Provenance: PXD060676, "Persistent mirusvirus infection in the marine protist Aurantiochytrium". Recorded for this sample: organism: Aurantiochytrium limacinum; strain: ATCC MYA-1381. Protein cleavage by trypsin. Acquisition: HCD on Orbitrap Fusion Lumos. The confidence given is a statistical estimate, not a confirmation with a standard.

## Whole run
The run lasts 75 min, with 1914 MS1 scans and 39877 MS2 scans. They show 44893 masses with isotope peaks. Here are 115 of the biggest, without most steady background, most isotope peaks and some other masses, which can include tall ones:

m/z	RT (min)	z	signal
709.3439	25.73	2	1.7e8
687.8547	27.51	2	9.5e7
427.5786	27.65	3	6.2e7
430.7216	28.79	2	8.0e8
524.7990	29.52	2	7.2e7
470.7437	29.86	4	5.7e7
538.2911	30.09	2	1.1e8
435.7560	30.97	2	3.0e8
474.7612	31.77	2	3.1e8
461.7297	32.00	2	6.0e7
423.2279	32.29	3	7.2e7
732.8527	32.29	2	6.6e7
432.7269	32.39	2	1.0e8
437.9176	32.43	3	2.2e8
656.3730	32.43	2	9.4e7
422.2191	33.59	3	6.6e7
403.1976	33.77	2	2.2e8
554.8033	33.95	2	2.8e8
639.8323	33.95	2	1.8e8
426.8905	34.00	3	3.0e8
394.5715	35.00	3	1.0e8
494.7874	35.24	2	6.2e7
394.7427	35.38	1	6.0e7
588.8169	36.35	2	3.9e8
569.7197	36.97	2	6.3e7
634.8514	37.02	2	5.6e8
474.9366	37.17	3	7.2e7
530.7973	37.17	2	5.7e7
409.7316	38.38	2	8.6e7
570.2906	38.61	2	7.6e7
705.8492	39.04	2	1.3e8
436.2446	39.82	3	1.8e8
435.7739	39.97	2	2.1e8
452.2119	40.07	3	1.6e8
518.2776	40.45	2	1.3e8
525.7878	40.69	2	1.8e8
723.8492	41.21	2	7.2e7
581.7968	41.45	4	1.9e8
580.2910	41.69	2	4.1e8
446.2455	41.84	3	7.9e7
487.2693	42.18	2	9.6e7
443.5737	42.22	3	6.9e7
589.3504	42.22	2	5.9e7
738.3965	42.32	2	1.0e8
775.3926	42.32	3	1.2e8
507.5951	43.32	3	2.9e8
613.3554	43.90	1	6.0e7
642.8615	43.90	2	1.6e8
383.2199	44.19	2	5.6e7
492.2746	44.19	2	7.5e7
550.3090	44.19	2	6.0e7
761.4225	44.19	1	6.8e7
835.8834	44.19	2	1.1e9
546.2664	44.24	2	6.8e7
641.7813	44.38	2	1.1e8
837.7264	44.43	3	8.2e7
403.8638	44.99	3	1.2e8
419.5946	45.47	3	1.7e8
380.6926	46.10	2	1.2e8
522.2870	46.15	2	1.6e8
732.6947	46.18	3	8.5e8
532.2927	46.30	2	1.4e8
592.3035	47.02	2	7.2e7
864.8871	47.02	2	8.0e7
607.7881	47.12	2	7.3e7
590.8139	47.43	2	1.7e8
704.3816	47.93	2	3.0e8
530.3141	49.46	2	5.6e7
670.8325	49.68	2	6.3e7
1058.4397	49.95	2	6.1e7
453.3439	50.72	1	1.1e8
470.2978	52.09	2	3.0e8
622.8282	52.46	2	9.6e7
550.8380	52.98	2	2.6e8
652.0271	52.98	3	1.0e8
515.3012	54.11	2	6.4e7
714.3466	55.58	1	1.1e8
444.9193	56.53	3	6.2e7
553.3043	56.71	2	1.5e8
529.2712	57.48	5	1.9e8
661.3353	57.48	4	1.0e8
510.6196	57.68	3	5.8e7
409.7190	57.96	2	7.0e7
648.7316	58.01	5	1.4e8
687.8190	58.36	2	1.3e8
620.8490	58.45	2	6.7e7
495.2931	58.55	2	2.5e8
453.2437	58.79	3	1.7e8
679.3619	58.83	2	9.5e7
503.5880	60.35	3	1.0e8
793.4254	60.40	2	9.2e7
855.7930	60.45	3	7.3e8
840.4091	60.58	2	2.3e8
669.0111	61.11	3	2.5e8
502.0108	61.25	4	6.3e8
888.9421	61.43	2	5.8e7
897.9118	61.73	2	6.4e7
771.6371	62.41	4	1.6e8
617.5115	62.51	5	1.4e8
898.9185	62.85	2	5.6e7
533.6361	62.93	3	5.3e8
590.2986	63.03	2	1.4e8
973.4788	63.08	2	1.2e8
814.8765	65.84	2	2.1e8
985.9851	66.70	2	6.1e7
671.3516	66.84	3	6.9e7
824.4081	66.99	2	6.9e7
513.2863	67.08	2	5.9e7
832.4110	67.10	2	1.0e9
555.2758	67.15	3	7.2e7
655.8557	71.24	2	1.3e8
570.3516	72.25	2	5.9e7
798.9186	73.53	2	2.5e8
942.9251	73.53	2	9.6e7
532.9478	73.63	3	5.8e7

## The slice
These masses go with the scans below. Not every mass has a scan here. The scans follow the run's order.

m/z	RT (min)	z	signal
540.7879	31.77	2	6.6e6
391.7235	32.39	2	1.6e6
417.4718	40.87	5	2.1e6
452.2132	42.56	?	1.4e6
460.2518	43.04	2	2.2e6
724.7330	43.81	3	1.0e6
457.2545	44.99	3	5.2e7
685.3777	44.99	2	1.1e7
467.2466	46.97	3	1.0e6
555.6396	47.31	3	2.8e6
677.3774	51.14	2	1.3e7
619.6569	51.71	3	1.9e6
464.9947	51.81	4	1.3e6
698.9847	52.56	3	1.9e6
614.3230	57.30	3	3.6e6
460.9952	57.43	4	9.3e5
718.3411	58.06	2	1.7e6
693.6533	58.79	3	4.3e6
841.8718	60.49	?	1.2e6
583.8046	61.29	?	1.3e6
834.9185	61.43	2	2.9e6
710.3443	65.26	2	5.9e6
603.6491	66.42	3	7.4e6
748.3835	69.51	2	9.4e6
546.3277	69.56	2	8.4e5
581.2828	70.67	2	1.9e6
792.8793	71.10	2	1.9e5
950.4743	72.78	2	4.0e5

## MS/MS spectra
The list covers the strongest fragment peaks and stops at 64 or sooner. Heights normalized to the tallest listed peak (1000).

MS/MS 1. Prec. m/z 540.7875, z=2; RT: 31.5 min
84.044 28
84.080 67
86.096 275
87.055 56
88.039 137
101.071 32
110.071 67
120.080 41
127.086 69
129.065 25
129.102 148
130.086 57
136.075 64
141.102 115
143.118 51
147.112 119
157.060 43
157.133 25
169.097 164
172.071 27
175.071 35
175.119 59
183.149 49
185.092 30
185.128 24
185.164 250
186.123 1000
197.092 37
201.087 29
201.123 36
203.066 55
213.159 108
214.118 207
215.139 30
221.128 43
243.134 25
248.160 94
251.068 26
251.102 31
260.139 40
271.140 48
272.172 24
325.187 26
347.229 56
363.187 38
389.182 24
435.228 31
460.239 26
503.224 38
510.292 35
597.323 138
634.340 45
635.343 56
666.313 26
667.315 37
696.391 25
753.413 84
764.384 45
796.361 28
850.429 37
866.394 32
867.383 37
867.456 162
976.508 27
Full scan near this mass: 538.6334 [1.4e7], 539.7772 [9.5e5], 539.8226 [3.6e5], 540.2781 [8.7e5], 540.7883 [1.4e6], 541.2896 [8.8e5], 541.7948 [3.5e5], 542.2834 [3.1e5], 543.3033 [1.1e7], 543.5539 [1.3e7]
Sequence: NVNGVSYVTK, 99%
Identified fragments: 186.123 is a2, 214.118 is b2, 867.456 is y8, 129.102 is y1-H2O, 597.323 is y5, 147.112 is y1, 248.160 is y2, 753.413 is y7, 84.080 is imm. K-NH3, 136.075 is imm. Y, 130.086 is y1-NH3, 87.055 is a1, 347.229 is y3, 271.140 is int VNG, 850.429 is y8-NH3, 197.092 is b2-NH3, 201.123 is int VT, 510.292 is y4, 251.102 is int SY, 172.071 is int NG, 696.391 is y6

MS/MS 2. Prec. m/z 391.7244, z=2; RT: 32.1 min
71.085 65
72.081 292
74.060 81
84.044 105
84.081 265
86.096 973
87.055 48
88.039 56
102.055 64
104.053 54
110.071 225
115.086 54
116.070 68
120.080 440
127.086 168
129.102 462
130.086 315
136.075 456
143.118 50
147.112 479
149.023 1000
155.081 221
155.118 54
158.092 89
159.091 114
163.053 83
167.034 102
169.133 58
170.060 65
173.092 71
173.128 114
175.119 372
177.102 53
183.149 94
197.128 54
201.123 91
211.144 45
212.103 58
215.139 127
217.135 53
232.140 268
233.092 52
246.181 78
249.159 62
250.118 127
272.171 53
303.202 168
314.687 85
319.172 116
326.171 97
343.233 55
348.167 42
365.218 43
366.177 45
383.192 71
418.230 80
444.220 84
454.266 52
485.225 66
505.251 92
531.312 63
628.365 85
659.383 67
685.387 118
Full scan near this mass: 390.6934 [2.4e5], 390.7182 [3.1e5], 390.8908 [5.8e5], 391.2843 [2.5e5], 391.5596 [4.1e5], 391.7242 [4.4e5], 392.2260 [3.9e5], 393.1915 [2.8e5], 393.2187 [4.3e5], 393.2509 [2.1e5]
Sequence: PGPLDGVK, 99%
Identified fragments: 86.096 is imm. L/I, 147.112 is y1, 129.102 is y1-H2O, 130.086 is y1-NH3, 72.081 is imm. V, 84.081 is imm. K-NH3, 155.081 is b2, 127.086 is a2, 303.202 is y3, 685.387 is y7, 326.171 is int PLD, 628.365 is y6, 314.687 is y6++, 418.230 is y4, 246.181 is y2, 383.192 is int GPLD, 531.312 is y5, 88.039 is imm. D, 365.218 is b4

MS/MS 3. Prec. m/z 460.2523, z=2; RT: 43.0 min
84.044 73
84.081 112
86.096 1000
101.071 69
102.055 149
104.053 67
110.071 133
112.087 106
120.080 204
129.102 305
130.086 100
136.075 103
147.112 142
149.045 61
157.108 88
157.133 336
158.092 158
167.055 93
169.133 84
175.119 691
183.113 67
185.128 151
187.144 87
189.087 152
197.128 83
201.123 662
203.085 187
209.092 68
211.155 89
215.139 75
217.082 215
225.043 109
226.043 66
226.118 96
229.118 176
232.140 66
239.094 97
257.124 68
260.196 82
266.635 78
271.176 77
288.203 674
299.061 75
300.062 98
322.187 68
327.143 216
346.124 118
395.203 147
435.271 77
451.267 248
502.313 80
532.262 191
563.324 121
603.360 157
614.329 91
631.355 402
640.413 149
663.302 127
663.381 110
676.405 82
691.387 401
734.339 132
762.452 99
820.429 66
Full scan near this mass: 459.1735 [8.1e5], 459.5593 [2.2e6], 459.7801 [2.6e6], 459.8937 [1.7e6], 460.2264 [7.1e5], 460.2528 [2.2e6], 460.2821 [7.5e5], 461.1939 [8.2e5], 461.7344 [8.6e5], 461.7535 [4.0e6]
Sequence: VEGAQLFR, 90%
Identified fragments: 86.096 is imm. L/I, 175.119 is y1, 201.123 is a2, 691.387 is y6, 120.080 is imm. F, 229.118 is b2, 158.092 is y1-NH3, 102.055 is imm. E, 563.324 is y4, 112.087 is imm. R-NH3, 157.108 is y1-H2O, 435.271 is y3, 84.044 is imm. E-H2O, 101.071 is imm. Q, 322.187 is y2, 257.124 is int GAQ, 820.429 is y7

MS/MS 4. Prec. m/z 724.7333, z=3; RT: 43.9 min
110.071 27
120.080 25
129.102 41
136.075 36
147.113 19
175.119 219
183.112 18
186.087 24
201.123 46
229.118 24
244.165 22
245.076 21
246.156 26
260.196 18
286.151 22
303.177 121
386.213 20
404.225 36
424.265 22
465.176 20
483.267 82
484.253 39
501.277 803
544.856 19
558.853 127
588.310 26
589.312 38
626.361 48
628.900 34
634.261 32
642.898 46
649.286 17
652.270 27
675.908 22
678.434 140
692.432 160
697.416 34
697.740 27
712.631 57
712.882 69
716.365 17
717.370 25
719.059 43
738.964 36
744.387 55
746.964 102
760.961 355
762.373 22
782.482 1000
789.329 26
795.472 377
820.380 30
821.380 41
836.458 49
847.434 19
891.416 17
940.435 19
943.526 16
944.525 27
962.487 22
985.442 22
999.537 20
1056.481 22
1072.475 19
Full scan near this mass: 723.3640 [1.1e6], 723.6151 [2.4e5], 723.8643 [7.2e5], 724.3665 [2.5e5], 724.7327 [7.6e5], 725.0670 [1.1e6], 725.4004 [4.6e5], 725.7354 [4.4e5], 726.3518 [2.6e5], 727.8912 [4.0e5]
Sequence: VAPRPVNLLRPAVHC(triox)PTQR, 90%
Identified fragments: 501.277 is y4, 760.961 is b14++, 175.119 is y1, 692.432 is b13++, 558.853 is b10++, 303.177 is y2, 483.267 is y4-H2O, 836.458 is b15++, 642.898 is b12++, 719.059 is parent-NH3+++, 484.253 is y4-NH3, 404.225 is y3, 634.261 is y5-H2O, 652.270 is y5, 110.071 is imm. H, 789.329 is y6, 1056.481 is y9, 286.151 is y2-NH3, 424.265 is b4, 999.537 is b18++, 386.213 is y3-H2O

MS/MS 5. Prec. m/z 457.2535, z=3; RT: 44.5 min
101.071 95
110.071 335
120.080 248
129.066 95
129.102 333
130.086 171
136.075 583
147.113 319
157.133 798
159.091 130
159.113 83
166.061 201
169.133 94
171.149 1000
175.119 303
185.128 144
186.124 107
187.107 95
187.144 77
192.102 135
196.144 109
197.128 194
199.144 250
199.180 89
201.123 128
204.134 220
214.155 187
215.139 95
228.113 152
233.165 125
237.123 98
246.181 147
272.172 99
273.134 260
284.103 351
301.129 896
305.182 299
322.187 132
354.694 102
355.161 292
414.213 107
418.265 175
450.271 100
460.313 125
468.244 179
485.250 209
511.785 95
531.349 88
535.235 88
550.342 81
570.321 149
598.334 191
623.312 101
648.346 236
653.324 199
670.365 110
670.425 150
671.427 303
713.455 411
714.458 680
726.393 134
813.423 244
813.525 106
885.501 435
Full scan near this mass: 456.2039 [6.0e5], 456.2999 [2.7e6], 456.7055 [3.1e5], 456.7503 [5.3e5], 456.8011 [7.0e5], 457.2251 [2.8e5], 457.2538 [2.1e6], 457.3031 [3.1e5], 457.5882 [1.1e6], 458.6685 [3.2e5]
Sequence: SLFHPEQLITGK, 60%; or ALYHPEQIITGK, 30%
Identified fragments for the leading candidate: 885.501 is y8, 110.071 is imm. H, 129.102 is y1-H2O, 147.113 is y1, 305.182 is y3, 120.080 is imm. F, 204.134 is y2, 485.250 is b4, 418.265 is y4, 130.086 is y1-NH3, 201.123 is b2, 186.124 is y2-H2O, 101.071 is imm. Q, 187.107 is y2-NH3, 511.785 is y9++, 531.349 is y5

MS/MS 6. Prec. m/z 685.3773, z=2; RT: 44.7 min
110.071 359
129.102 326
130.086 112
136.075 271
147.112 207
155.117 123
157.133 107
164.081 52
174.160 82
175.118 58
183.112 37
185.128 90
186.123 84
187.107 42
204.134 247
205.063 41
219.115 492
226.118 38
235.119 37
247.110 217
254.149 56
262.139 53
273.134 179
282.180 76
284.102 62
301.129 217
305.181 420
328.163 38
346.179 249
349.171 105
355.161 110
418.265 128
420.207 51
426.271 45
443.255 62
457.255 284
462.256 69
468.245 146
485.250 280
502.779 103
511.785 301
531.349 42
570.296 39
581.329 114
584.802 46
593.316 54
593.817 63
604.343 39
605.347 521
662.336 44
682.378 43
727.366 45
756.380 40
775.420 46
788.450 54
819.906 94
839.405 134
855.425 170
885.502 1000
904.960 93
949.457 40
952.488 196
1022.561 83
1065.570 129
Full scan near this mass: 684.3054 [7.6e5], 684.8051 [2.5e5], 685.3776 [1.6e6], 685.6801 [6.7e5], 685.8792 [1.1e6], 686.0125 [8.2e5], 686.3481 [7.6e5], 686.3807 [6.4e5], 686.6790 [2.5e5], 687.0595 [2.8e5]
Sequence: ALYHPEQIITGK, 98%
Identified fragments: 885.502 is y8, 305.181 is y3, 110.071 is imm. H, 129.102 is y1-H2O, 511.785 is y9++, 457.255 is a4, 485.250 is b4, 136.075 is imm. Y, 204.134 is y2, 301.129 is int YH, 147.112 is y1, 952.488 is b8, 273.134 is int YH-CO, 468.245 is int PEQI, 839.405 is b7, 1065.570 is b9, 418.265 is y4, 581.329 is int PEQII, 130.086 is y1-NH3, 355.161 is int PEQ, 157.133 is a2, 502.779 is y9-H2O++, 185.128 is b2, 186.123 is y2-H2O, 1022.561 is y9, 593.817 is y10++ isotope, 443.255 is y8++, 593.316 is y10++, 788.450 is y7, 420.207 is b7++, 584.802 is y10-NH3++, 682.378 is int PEQIIT, 531.349 is y5, 187.107 is y2-NH3, 235.119 is int HP

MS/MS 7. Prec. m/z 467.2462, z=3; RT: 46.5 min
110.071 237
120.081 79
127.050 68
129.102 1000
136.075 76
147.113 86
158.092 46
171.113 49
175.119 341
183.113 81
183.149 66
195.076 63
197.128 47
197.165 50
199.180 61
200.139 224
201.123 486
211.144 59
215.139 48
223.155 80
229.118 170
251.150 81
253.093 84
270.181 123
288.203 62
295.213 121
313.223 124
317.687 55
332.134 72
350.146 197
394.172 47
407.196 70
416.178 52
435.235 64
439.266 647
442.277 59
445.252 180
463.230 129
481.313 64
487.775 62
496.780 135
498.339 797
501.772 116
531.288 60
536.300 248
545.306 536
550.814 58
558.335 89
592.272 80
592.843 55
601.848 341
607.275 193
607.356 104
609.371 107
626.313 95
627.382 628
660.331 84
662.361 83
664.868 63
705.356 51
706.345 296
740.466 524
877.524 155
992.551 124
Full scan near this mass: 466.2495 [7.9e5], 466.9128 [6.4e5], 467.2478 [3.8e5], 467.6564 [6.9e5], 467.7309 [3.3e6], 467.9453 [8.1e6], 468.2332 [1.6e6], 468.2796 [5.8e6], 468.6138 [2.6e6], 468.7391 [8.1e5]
Sequence: ELWDDLEPLLR isolated at M+1, 90%
Identified fragments: 498.339 is y4, 627.382 is y5, 740.466 is y6, 175.119 is y1, 609.371 is y5-H2O, 481.313 is y4-NH3, 288.203 is y2, 215.139 is a2, 158.092 is y1-NH3

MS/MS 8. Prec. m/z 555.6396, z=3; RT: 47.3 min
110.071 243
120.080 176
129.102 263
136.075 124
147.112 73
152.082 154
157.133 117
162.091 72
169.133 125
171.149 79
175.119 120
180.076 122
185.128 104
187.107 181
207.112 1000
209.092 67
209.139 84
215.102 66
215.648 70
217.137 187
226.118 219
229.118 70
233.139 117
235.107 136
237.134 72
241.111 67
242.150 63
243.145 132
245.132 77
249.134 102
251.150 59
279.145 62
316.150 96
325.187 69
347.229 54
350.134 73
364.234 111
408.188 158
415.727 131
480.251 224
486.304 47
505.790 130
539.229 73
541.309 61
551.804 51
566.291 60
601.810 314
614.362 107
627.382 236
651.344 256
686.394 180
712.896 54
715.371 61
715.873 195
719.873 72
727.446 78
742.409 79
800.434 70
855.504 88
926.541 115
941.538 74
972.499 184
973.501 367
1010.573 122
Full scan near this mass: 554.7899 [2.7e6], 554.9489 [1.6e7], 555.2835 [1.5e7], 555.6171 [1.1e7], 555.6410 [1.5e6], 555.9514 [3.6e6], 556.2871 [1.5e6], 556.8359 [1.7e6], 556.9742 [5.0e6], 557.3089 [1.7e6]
Sequence: LLHVAVSDVADDVRR, 95%
Identified fragments: 601.810 is y11++, 651.344 is y12++, 110.071 is imm. H, 480.251 is y13+++, 415.727 is y7++, 175.119 is y1, 364.234 is b3, 719.873 is y13++, 215.648 is y3++, 566.291 is y10++

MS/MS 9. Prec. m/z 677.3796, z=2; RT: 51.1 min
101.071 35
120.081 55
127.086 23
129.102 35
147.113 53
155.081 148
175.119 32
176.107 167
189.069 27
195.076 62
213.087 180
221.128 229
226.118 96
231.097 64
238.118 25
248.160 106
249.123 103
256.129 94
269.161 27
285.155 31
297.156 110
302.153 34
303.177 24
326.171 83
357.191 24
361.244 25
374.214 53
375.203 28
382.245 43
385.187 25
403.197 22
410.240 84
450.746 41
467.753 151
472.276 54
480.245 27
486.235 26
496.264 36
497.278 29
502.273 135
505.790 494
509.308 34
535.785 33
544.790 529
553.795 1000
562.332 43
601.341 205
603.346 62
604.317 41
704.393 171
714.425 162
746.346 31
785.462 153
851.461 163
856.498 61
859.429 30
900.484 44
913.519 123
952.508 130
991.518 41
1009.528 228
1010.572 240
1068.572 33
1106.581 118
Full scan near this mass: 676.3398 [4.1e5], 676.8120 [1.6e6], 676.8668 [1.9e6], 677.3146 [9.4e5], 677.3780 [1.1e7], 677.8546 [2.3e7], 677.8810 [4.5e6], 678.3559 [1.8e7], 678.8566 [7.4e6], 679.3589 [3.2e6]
Sequence: ETLPGAALVQAQR, 99%
Identified fragments: 505.790 is y10++, 1010.572 is y10, 601.341 is y5, 213.087 is b2-H2O, 714.425 is y6, 785.462 is y7, 502.273 is y4, 913.519 is y9, 297.156 is int PGAA, 226.118 is int PGA, 410.240 is int PGAAL, 326.171 is b3-H2O, 231.097 is b2, 856.498 is y8, 374.214 is y3, 562.332 is y11++, 101.071 is imm. Q, 509.308 is int PGAALV, 175.119 is y1, 497.278 is y10-NH3++, 480.245 is b5-H2O, 303.177 is y2, 357.191 is y3-NH3

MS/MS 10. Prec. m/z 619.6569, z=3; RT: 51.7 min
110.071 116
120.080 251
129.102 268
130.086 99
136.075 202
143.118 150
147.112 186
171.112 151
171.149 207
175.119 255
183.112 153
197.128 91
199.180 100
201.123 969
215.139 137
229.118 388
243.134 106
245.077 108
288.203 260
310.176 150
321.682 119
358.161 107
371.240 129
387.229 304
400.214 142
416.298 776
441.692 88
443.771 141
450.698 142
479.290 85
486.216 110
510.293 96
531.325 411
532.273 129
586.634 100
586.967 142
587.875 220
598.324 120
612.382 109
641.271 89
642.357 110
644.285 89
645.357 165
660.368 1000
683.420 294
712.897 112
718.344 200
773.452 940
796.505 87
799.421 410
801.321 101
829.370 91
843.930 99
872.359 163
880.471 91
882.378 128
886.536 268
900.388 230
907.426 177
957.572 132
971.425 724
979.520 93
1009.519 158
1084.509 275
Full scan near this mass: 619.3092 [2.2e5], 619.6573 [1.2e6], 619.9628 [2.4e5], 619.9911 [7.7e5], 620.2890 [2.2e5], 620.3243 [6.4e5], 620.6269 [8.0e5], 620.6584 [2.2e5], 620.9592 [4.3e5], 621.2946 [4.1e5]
Sequence: VAM(ox)DHASTAALLEDLRK, 99%
Identified fragments: 660.368 is y5, 201.123 is int DL-CO, 773.452 is y6, 416.298 is y3, 971.425 is b10, 531.325 is y4, 229.118 is int DL, 387.229 is y6++, 1084.509 is b11, 129.102 is y1-H2O, 886.536 is y7, 900.388 is b9, 147.112 is y1, 907.426 is b10-CH4SO, 171.112 is b2, 143.118 is a2, 450.698 is b9++, 586.967 is y16+++ isotope, 443.771 is y7++, 215.139 is int LE-CO, 957.572 is y8, 882.378 is b9-H2O, 598.324 is parent-CH4SO+++, 321.682 is y5-H2O++, 110.071 is imm. H, 712.897 is y13++, 486.216 is b10++, 642.357 is y5-H2O, 245.077 is int ED, 358.161 is int LED, 243.134 is int LE, 586.634 is y16+++, 130.086 is y1-NH3, 843.930 is y15++, 641.271 is b6, 441.692 is b9-H2O++, 479.290 is y8++

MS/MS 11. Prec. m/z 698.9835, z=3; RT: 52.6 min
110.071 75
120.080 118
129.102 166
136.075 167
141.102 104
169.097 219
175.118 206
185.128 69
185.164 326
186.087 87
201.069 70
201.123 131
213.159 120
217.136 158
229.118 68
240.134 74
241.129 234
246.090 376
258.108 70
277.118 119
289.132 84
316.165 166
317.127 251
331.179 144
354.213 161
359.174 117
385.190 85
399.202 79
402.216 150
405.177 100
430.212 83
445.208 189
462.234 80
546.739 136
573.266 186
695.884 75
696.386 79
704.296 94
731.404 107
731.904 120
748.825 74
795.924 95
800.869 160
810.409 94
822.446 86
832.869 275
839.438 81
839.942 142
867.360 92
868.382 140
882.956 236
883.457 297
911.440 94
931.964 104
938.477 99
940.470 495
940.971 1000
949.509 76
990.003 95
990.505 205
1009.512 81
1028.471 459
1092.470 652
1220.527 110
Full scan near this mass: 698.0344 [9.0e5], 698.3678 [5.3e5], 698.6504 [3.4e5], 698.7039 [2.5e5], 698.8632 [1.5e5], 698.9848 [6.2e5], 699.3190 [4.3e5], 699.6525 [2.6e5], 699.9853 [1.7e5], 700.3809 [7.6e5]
Sequence: GGMIAPAFEQPQYNM(ox)MHR isolated at M+1, 50%; or GGMIAPAFEQPQYNMM(ox)HR isolated at M+1, 45%
Identified fragments for the leading candidate: 1092.470 is y8, 1028.471 is y8-CH4SO, 246.090 is b3, 832.869 is y13++, 175.118 is y1, 445.208 is int PAFE, 573.266 is int PAFEQ, 136.075 is imm. Y, 316.165 is int PAF, 800.869 is y13-CH4SO++, 402.216 is a5, 331.179 is a4, 868.382 is y14++, 546.739 is y8++, 120.080 is imm. F, 359.174 is b4, 1220.527 is y9, 405.177 is int FEQ, 704.296 is y5, 867.360 is y6, 430.212 is b5, 110.071 is imm. H, 748.825 is y11++, 240.134 is int APA

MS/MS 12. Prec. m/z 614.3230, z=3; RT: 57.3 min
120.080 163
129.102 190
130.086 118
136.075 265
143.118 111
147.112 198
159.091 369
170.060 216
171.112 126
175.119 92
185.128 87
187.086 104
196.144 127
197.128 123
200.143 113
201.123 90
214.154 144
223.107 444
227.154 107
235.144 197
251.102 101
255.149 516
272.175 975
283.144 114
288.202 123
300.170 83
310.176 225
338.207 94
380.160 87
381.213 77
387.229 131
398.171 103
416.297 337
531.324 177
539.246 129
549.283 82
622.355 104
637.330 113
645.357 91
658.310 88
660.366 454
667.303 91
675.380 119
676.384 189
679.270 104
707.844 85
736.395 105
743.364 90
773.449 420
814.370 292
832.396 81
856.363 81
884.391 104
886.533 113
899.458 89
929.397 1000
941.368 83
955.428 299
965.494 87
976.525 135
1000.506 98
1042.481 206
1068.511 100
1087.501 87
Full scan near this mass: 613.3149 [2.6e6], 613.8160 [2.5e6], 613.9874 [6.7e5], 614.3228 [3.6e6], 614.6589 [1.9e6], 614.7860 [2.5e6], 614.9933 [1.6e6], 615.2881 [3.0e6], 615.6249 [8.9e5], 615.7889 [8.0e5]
Relative to scan 10, the neutral mass is about 16.00 Da lighter. Recurring here: that scan's b2, y1, y3, y4, y5, y6, y6++ and y7. Moved by the same mass: scan 10's b9 to 884.391, b10 to 955.428, b11 to 1068.511.
Sequence: VAMDHASTAALLEDLRK, 99%
Identified fragments: 660.366 is y5, 773.449 is y6, 416.297 is y3, 955.428 is b10, 147.112 is y1, 129.102 is y1-H2O, 531.324 is y4, 387.229 is y6++, 171.112 is b2, 130.086 is y1-NH3, 886.533 is y7, 143.118 is a2, 884.391 is b9, 398.171 is b8-H2O++, 1068.511 is b11

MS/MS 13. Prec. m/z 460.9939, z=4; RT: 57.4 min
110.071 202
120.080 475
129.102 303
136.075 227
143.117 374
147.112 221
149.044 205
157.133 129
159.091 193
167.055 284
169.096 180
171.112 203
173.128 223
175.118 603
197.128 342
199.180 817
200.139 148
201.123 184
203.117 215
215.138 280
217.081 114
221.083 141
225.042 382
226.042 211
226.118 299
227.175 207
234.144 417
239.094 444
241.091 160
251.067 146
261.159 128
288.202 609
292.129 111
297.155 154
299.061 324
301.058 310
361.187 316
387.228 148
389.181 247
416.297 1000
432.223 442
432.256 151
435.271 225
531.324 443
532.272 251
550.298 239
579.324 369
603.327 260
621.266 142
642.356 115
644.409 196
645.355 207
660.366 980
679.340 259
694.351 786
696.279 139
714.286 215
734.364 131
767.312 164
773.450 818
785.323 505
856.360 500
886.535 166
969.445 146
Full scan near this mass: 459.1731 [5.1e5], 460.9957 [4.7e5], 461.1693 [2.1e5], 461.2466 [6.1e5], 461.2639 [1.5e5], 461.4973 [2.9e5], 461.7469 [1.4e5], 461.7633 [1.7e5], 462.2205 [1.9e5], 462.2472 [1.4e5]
Same neutral mass as scan 12, at another charge and at about the same time. The peaks in common include scan 12's b2, y1, y3, y4, y5, y6, y6++ and y7.
Sequence: VAMDHASTAALLEDLRK, 90%
Identified fragments: 416.297 is y3, 660.366 is y5, 773.450 is y6, 531.324 is y4, 143.117 is a2, 129.102 is y1-H2O, 147.112 is y1, 171.112 is b2, 110.071 is imm. H, 886.535 is y7, 387.228 is y6++, 200.139 is y3-NH3++, 642.356 is y5-H2O

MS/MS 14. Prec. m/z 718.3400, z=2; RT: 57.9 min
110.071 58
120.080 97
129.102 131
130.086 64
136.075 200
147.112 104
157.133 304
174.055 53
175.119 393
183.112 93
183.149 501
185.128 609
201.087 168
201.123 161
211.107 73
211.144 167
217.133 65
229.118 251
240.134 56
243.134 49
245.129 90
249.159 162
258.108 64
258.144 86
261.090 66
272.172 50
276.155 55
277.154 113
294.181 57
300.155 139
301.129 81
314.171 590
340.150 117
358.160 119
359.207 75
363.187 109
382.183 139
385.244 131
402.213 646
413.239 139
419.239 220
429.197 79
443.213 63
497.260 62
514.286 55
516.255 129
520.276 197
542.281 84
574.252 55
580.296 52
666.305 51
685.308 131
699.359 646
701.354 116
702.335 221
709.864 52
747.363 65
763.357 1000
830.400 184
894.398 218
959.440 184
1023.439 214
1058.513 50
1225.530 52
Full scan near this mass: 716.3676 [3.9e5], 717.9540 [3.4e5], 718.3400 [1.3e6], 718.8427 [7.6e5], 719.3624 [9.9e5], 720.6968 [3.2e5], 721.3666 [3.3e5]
Sequence: LAEVEMPGLM(ox)ACR, 98%
Identified fragments: 763.357 is y7, 699.359 is y7-CH4SO, 185.128 is b2, 314.171 is b3, 175.119 is y1, 157.133 is a2, 894.398 is y8, 1023.439 is y9, 830.400 is y8-CH4SO, 959.440 is y9-CH4SO, 413.239 is b4, 300.155 is int AEV, 382.183 is y7++, 385.244 is a4, 358.160 is int EVE, 340.150 is int EVE-H2O, 542.281 is b5, 429.197 is int AEVE, 514.286 is a5, 666.305 is y6, 1058.513 is y10-CH4SO

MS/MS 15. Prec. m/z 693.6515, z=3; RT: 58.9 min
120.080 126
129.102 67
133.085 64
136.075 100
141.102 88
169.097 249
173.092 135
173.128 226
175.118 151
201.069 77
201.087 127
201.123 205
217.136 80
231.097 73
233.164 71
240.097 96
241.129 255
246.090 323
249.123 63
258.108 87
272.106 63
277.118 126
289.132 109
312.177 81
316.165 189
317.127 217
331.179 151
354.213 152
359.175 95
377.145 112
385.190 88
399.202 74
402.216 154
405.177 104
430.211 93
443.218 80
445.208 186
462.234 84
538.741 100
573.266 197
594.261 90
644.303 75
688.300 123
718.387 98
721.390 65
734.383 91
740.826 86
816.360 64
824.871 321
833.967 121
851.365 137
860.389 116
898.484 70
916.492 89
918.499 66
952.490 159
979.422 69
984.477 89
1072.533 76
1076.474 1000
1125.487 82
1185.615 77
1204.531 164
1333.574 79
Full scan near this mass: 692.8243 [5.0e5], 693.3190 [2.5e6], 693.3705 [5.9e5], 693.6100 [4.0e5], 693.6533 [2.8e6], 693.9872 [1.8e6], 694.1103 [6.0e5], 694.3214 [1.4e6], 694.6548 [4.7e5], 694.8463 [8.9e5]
Sequence: GGMIAPAFEQPQYNMMHR isolated at M+1, 99%
Identified fragments: 1076.474 is y8, 246.090 is b3, 824.871 is y13++, 169.097 is int AP, 573.266 is int PAFEQ, 316.165 is int PAF, 445.208 is int PAFE, 1204.531 is y9, 402.216 is a5, 175.118 is y1, 331.179 is a4, 851.365 is y6, 120.080 is imm. F, 277.118 is int FE, 688.300 is y5, 860.389 is y14++, 405.177 is int FEQ, 136.075 is imm. Y, 538.741 is y8++, 240.097 is int EQ-H2O, 359.175 is b4, 430.211 is b5, 594.261 is y9-NH3++, 141.102 is int AP-CO, 258.108 is int EQ, 740.826 is y11++, 312.177 is y2, 443.218 is y3, 1333.574 is y10, 979.422 is y7, 816.360 is y13-NH3++, 249.123 is int FE-CO

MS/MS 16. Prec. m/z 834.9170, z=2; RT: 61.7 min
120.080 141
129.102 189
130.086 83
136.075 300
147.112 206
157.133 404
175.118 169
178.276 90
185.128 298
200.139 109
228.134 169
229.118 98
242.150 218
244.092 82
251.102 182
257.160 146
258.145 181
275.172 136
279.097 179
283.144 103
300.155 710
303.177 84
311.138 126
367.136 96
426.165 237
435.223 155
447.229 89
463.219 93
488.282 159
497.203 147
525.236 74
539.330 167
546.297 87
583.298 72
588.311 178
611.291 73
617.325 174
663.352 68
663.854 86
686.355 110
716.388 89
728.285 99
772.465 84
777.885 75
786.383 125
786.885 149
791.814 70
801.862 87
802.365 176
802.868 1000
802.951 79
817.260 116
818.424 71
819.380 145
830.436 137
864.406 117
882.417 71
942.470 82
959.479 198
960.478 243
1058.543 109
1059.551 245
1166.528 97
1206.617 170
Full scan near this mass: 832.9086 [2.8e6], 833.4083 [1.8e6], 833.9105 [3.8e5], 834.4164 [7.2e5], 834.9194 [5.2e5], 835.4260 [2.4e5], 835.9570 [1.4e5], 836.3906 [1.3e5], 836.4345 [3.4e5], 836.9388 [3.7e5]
Sequence: AIDYFVENVENVQK isolated at M+1, 99%
Identified fragments: 300.155 is b3, 157.133 is a2, 136.075 is imm. Y, 185.128 is b2, 1059.551 is y9 isotope, 960.478 is y8 isotope, 426.165 is int DYF, 147.112 is y1, 959.479 is y8, 129.102 is y1-H2O, 258.145 is y2-NH3, 617.325 is y5, 488.282 is y4, 435.223 is a4, 257.160 is y2-H2O, 120.080 is imm. F, 830.436 is y7, 275.172 is y2, 1058.543 is y9, 463.219 is b4, 716.388 is y6, 130.086 is y1-NH3, 525.236 is int DYFV

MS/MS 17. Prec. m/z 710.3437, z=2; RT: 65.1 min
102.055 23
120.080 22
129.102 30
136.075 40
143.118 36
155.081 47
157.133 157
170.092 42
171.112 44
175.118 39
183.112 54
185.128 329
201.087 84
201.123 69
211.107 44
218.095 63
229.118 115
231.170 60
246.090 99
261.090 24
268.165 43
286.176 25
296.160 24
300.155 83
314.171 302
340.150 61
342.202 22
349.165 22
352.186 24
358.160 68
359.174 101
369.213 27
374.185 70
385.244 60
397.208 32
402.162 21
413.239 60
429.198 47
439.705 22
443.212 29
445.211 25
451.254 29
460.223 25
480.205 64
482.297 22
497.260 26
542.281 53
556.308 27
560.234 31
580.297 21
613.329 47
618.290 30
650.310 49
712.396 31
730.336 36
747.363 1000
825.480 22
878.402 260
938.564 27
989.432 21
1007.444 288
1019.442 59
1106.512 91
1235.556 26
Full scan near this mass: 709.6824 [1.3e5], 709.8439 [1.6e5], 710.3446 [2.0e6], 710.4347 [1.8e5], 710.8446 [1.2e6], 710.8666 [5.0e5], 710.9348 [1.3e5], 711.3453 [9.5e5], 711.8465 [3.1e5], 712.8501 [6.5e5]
Relative to scan 14, this peptide measures about 15.99 Da lighter. Recurring here: that scan's b2, b3, b4, b5 and y1. Moved by the same mass, divided by the ion's charge: scan 14's y6 to 650.310, y7 to 747.363, y7++ to 374.185, y8 to 878.402, y9 to 1007.444.
Sequence: LAEVEMPGLMACR, 99%
Identified fragments: 747.363 is y7, 185.128 is b2, 314.171 is b3, 1007.444 is y9, 878.402 is y8, 157.133 is a2, 229.118 is int EV, 1106.512 is y10, 201.087 is int AE, 300.155 is int AEV, 374.185 is y7++, 201.123 is int EV-CO, 358.160 is int EVE, 480.205 is y4, 340.150 is int EVE-H2O, 385.244 is a4, 413.239 is b4, 542.281 is b5, 650.310 is y6, 429.198 is int AEVE, 155.081 is int PG, 211.107 is int EV-H2O, 171.112 is int GL, 268.165 is int PGL, 175.118 is y1, 730.336 is y7-NH3, 143.118 is int GL-CO, 1235.556 is y11, 286.176 is a3, 296.160 is b3-H2O, 261.090 is int EM, 102.055 is imm. E, 349.165 is y3, 439.705 is y8++, 989.432 is y9-H2O

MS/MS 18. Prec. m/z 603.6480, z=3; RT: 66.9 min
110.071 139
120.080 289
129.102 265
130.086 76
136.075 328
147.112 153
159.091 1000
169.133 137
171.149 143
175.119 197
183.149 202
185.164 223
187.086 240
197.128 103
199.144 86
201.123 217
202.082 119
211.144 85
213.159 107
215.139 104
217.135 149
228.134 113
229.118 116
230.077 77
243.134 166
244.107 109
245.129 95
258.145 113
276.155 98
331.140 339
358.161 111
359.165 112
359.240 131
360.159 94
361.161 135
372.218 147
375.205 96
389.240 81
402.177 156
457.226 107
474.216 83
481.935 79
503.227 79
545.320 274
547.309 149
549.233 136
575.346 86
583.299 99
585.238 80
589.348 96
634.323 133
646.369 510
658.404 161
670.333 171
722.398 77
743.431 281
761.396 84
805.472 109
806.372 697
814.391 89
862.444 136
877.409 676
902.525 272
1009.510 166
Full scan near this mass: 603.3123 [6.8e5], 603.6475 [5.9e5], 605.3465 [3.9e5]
Sequence: SNYHFEKPFLWLAR isolated at M+1, 98%
Identified fragments: 159.091 is imm. W, 136.075 is imm. Y, 120.080 is imm. F, 545.320 is y4, 902.525 is y7, 175.119 is y1, 658.404 is y5, 110.071 is imm. H, 359.240 is y3, 202.082 is b2, 805.472 is y6, 481.935 is y11+++, 722.398 is y11++

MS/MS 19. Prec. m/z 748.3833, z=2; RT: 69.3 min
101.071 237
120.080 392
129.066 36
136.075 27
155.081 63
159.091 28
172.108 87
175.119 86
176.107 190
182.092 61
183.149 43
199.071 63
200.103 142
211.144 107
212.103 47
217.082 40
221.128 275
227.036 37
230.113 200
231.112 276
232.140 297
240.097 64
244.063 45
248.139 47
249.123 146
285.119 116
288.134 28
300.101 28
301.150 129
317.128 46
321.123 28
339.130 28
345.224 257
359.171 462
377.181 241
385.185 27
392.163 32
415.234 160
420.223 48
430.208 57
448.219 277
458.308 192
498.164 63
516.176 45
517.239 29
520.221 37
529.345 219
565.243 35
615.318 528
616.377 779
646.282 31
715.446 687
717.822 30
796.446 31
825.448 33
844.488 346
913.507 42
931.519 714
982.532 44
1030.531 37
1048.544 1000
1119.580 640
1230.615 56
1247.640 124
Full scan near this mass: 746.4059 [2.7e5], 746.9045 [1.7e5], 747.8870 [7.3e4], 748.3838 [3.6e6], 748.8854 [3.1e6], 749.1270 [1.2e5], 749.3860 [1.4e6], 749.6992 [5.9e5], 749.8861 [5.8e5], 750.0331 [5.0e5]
Sequence: unidentified

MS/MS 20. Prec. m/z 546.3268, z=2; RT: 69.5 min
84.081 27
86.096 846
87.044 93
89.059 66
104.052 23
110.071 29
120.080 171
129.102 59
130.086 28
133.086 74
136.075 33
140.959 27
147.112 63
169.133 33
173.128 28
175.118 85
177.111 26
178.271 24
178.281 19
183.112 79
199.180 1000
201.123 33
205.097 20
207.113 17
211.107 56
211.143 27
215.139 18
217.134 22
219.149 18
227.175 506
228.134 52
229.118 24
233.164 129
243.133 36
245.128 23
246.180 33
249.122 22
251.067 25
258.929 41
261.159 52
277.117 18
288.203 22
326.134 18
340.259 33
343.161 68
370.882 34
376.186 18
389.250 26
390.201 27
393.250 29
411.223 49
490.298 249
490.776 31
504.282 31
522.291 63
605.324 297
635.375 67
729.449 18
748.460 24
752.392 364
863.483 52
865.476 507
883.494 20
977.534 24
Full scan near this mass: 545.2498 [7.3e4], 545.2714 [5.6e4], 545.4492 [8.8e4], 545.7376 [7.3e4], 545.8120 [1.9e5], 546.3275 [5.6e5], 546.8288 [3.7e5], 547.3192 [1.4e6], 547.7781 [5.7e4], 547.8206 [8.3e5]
Sequence: LILFDTTLR, 99%
Identified fragments: 199.180 is a2, 86.096 is imm. L/I, 865.476 is y7, 227.175 is b2, 752.392 is y6, 605.324 is y5, 490.298 is y4, 120.080 is imm. F, 233.164 is int LF-CO, 175.118 is y1, 261.159 is int LF, 340.259 is b3, 389.250 is y3, 288.203 is y2, 376.186 is int LFD, 215.139 is int TL

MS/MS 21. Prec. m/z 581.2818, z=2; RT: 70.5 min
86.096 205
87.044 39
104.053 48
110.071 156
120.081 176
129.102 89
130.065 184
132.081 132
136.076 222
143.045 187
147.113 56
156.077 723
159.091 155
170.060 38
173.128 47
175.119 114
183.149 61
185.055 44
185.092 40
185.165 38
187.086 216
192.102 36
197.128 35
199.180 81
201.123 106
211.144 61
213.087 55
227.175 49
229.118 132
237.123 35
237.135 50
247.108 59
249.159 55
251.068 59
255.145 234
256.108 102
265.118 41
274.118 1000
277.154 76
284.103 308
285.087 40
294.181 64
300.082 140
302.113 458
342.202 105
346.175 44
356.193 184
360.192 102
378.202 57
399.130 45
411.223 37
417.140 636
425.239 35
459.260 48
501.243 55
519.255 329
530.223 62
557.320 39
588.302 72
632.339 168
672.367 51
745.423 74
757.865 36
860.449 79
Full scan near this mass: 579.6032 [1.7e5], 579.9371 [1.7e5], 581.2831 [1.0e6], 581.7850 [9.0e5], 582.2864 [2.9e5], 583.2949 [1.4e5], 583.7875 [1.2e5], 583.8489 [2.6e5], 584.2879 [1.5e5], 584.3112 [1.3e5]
Sequence: DWDLIYTVH, 99%
Identified fragments: 274.118 is a2, 156.077 is y1, 417.140 is b3, 302.113 is b2, 519.255 is y4, 284.103 is b2-H2O, 255.145 is y2, 136.076 is imm. Y, 86.096 is imm. L/I, 356.193 is y3, 632.339 is y5, 110.071 is imm. H, 159.091 is imm. W, 229.118 is int DL, 201.123 is int TV, 342.202 is int DLI, 360.192 is int IYT-H2O, 199.180 is int LI-CO, 860.449 is y7, 277.154 is int IY, 745.423 is y6, 530.223 is b4, 247.108 is int YT-H2O, 378.202 is int IYT, 501.243 is y4-H2O, 249.159 is int IY-CO, 237.135 is y2-H2O, 227.175 is int LI, 173.128 is int TV-CO, 399.130 is b3-H2O, 265.118 is int YT, 237.123 is int YT-CO

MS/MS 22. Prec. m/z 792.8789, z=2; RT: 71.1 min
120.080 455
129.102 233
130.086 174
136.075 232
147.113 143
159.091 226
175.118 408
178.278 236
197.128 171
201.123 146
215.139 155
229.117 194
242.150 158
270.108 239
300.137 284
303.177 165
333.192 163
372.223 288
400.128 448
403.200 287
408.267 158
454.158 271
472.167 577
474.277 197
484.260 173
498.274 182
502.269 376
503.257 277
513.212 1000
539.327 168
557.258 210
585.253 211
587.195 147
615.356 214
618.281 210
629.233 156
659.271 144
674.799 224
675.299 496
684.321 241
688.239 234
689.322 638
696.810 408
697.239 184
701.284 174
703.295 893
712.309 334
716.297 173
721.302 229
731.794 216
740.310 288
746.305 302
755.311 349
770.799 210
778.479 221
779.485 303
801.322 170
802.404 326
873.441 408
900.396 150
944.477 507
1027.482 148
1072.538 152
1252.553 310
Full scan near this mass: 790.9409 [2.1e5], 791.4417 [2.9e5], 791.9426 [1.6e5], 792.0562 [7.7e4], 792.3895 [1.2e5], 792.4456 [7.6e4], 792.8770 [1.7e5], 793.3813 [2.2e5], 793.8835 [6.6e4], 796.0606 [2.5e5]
Sequence: (pyro)-QCANLQAAIADAEQR, 99%
Identified fragments: 513.212 is b5, 689.322 is y6, 944.477 is y9, 400.128 is b4, 873.441 is y8, 175.118 is y1, 712.309 is b7, 802.404 is y7, 503.257 is y4, 618.281 is y5, 303.177 is y2, 1072.538 is y10

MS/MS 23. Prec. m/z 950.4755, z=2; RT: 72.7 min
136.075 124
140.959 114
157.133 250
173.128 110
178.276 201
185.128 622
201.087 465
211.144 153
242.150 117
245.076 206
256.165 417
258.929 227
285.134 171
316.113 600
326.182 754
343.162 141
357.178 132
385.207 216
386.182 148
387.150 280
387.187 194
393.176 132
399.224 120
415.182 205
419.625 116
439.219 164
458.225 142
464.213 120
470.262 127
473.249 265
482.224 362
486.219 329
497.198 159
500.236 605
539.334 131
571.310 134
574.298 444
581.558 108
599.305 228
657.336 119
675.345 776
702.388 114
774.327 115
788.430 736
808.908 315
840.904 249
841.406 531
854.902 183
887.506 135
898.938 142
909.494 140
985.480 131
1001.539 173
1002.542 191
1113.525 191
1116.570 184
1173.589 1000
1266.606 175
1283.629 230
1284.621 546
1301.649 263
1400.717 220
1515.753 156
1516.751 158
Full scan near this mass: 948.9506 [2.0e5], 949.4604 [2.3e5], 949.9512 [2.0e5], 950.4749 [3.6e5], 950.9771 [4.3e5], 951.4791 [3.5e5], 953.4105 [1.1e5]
Sequence: LAAEDVQGDNVLTTFHGL, 99%
Identified fragments: 1173.589 is y11, 675.345 is y6, 326.182 is y3, 788.430 is y7, 185.128 is b2, 500.236 is b5, 316.113 is int AED, 1284.621 is y12-NH3, 201.087 is int AE, 574.298 is y5, 256.165 is b3, 482.224 is b5-H2O, 387.150 is int AAED, 473.249 is y4, 1301.649 is y12, 157.133 is a2, 1283.629 is y12-H2O, 599.305 is b6, 1400.717 is y13, 385.207 is b4, 245.076 is int ED, 415.182 is int AEDV, 1002.542 is y9 isotope, 1116.570 is y10, 1001.539 is y9, 285.134 is int FH, 1516.751 is y14 isotope, 1515.753 is y14, 386.182 is int TFH, 343.162 is int DVQ, 887.506 is y8, 571.310 is a6, 657.336 is y6-H2O

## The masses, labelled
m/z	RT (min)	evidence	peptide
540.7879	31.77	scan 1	NVNGVSYVTK
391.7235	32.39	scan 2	PGPLDGVK
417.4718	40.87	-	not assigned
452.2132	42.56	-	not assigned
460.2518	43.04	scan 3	VEGAQLFR
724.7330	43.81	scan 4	VAPRPVNLLRPAVHC(triox)PTQR
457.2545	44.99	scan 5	SLFHPEQLITGK (uncertain)
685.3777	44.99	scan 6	ALYHPEQIITGK
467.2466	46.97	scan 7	ELWDDLEPLLR isolated at M+1
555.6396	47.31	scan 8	LLHVAVSDVADDVRR
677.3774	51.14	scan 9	ETLPGAALVQAQR
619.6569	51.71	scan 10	VAM(ox)DHASTAALLEDLRK
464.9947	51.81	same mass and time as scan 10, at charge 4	VAM(ox)DHASTAALLEDLRK
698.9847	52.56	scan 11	GGMIAPAFEQPQYNM(ox)MHR isolated at M+1 (site uncertain)
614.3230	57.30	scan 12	VAMDHASTAALLEDLRK
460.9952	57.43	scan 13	VAMDHASTAALLEDLRK
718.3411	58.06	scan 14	LAEVEMPGLM(ox)ACR
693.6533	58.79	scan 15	GGMIAPAFEQPQYNMMHR isolated at M+1
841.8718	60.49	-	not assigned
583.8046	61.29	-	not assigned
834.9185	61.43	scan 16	AIDYFVENVENVQK isolated at M+1
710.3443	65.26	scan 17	LAEVEMPGLMACR
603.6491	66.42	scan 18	SNYHFEKPFLWLAR isolated at M+1
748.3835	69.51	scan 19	not assigned
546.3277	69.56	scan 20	LILFDTTLR
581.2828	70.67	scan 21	DWDLIYTVH
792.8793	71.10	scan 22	(pyro)-QCANLQAAIADAEQR
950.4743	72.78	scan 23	LAAEDVQGDNVLTTFHGL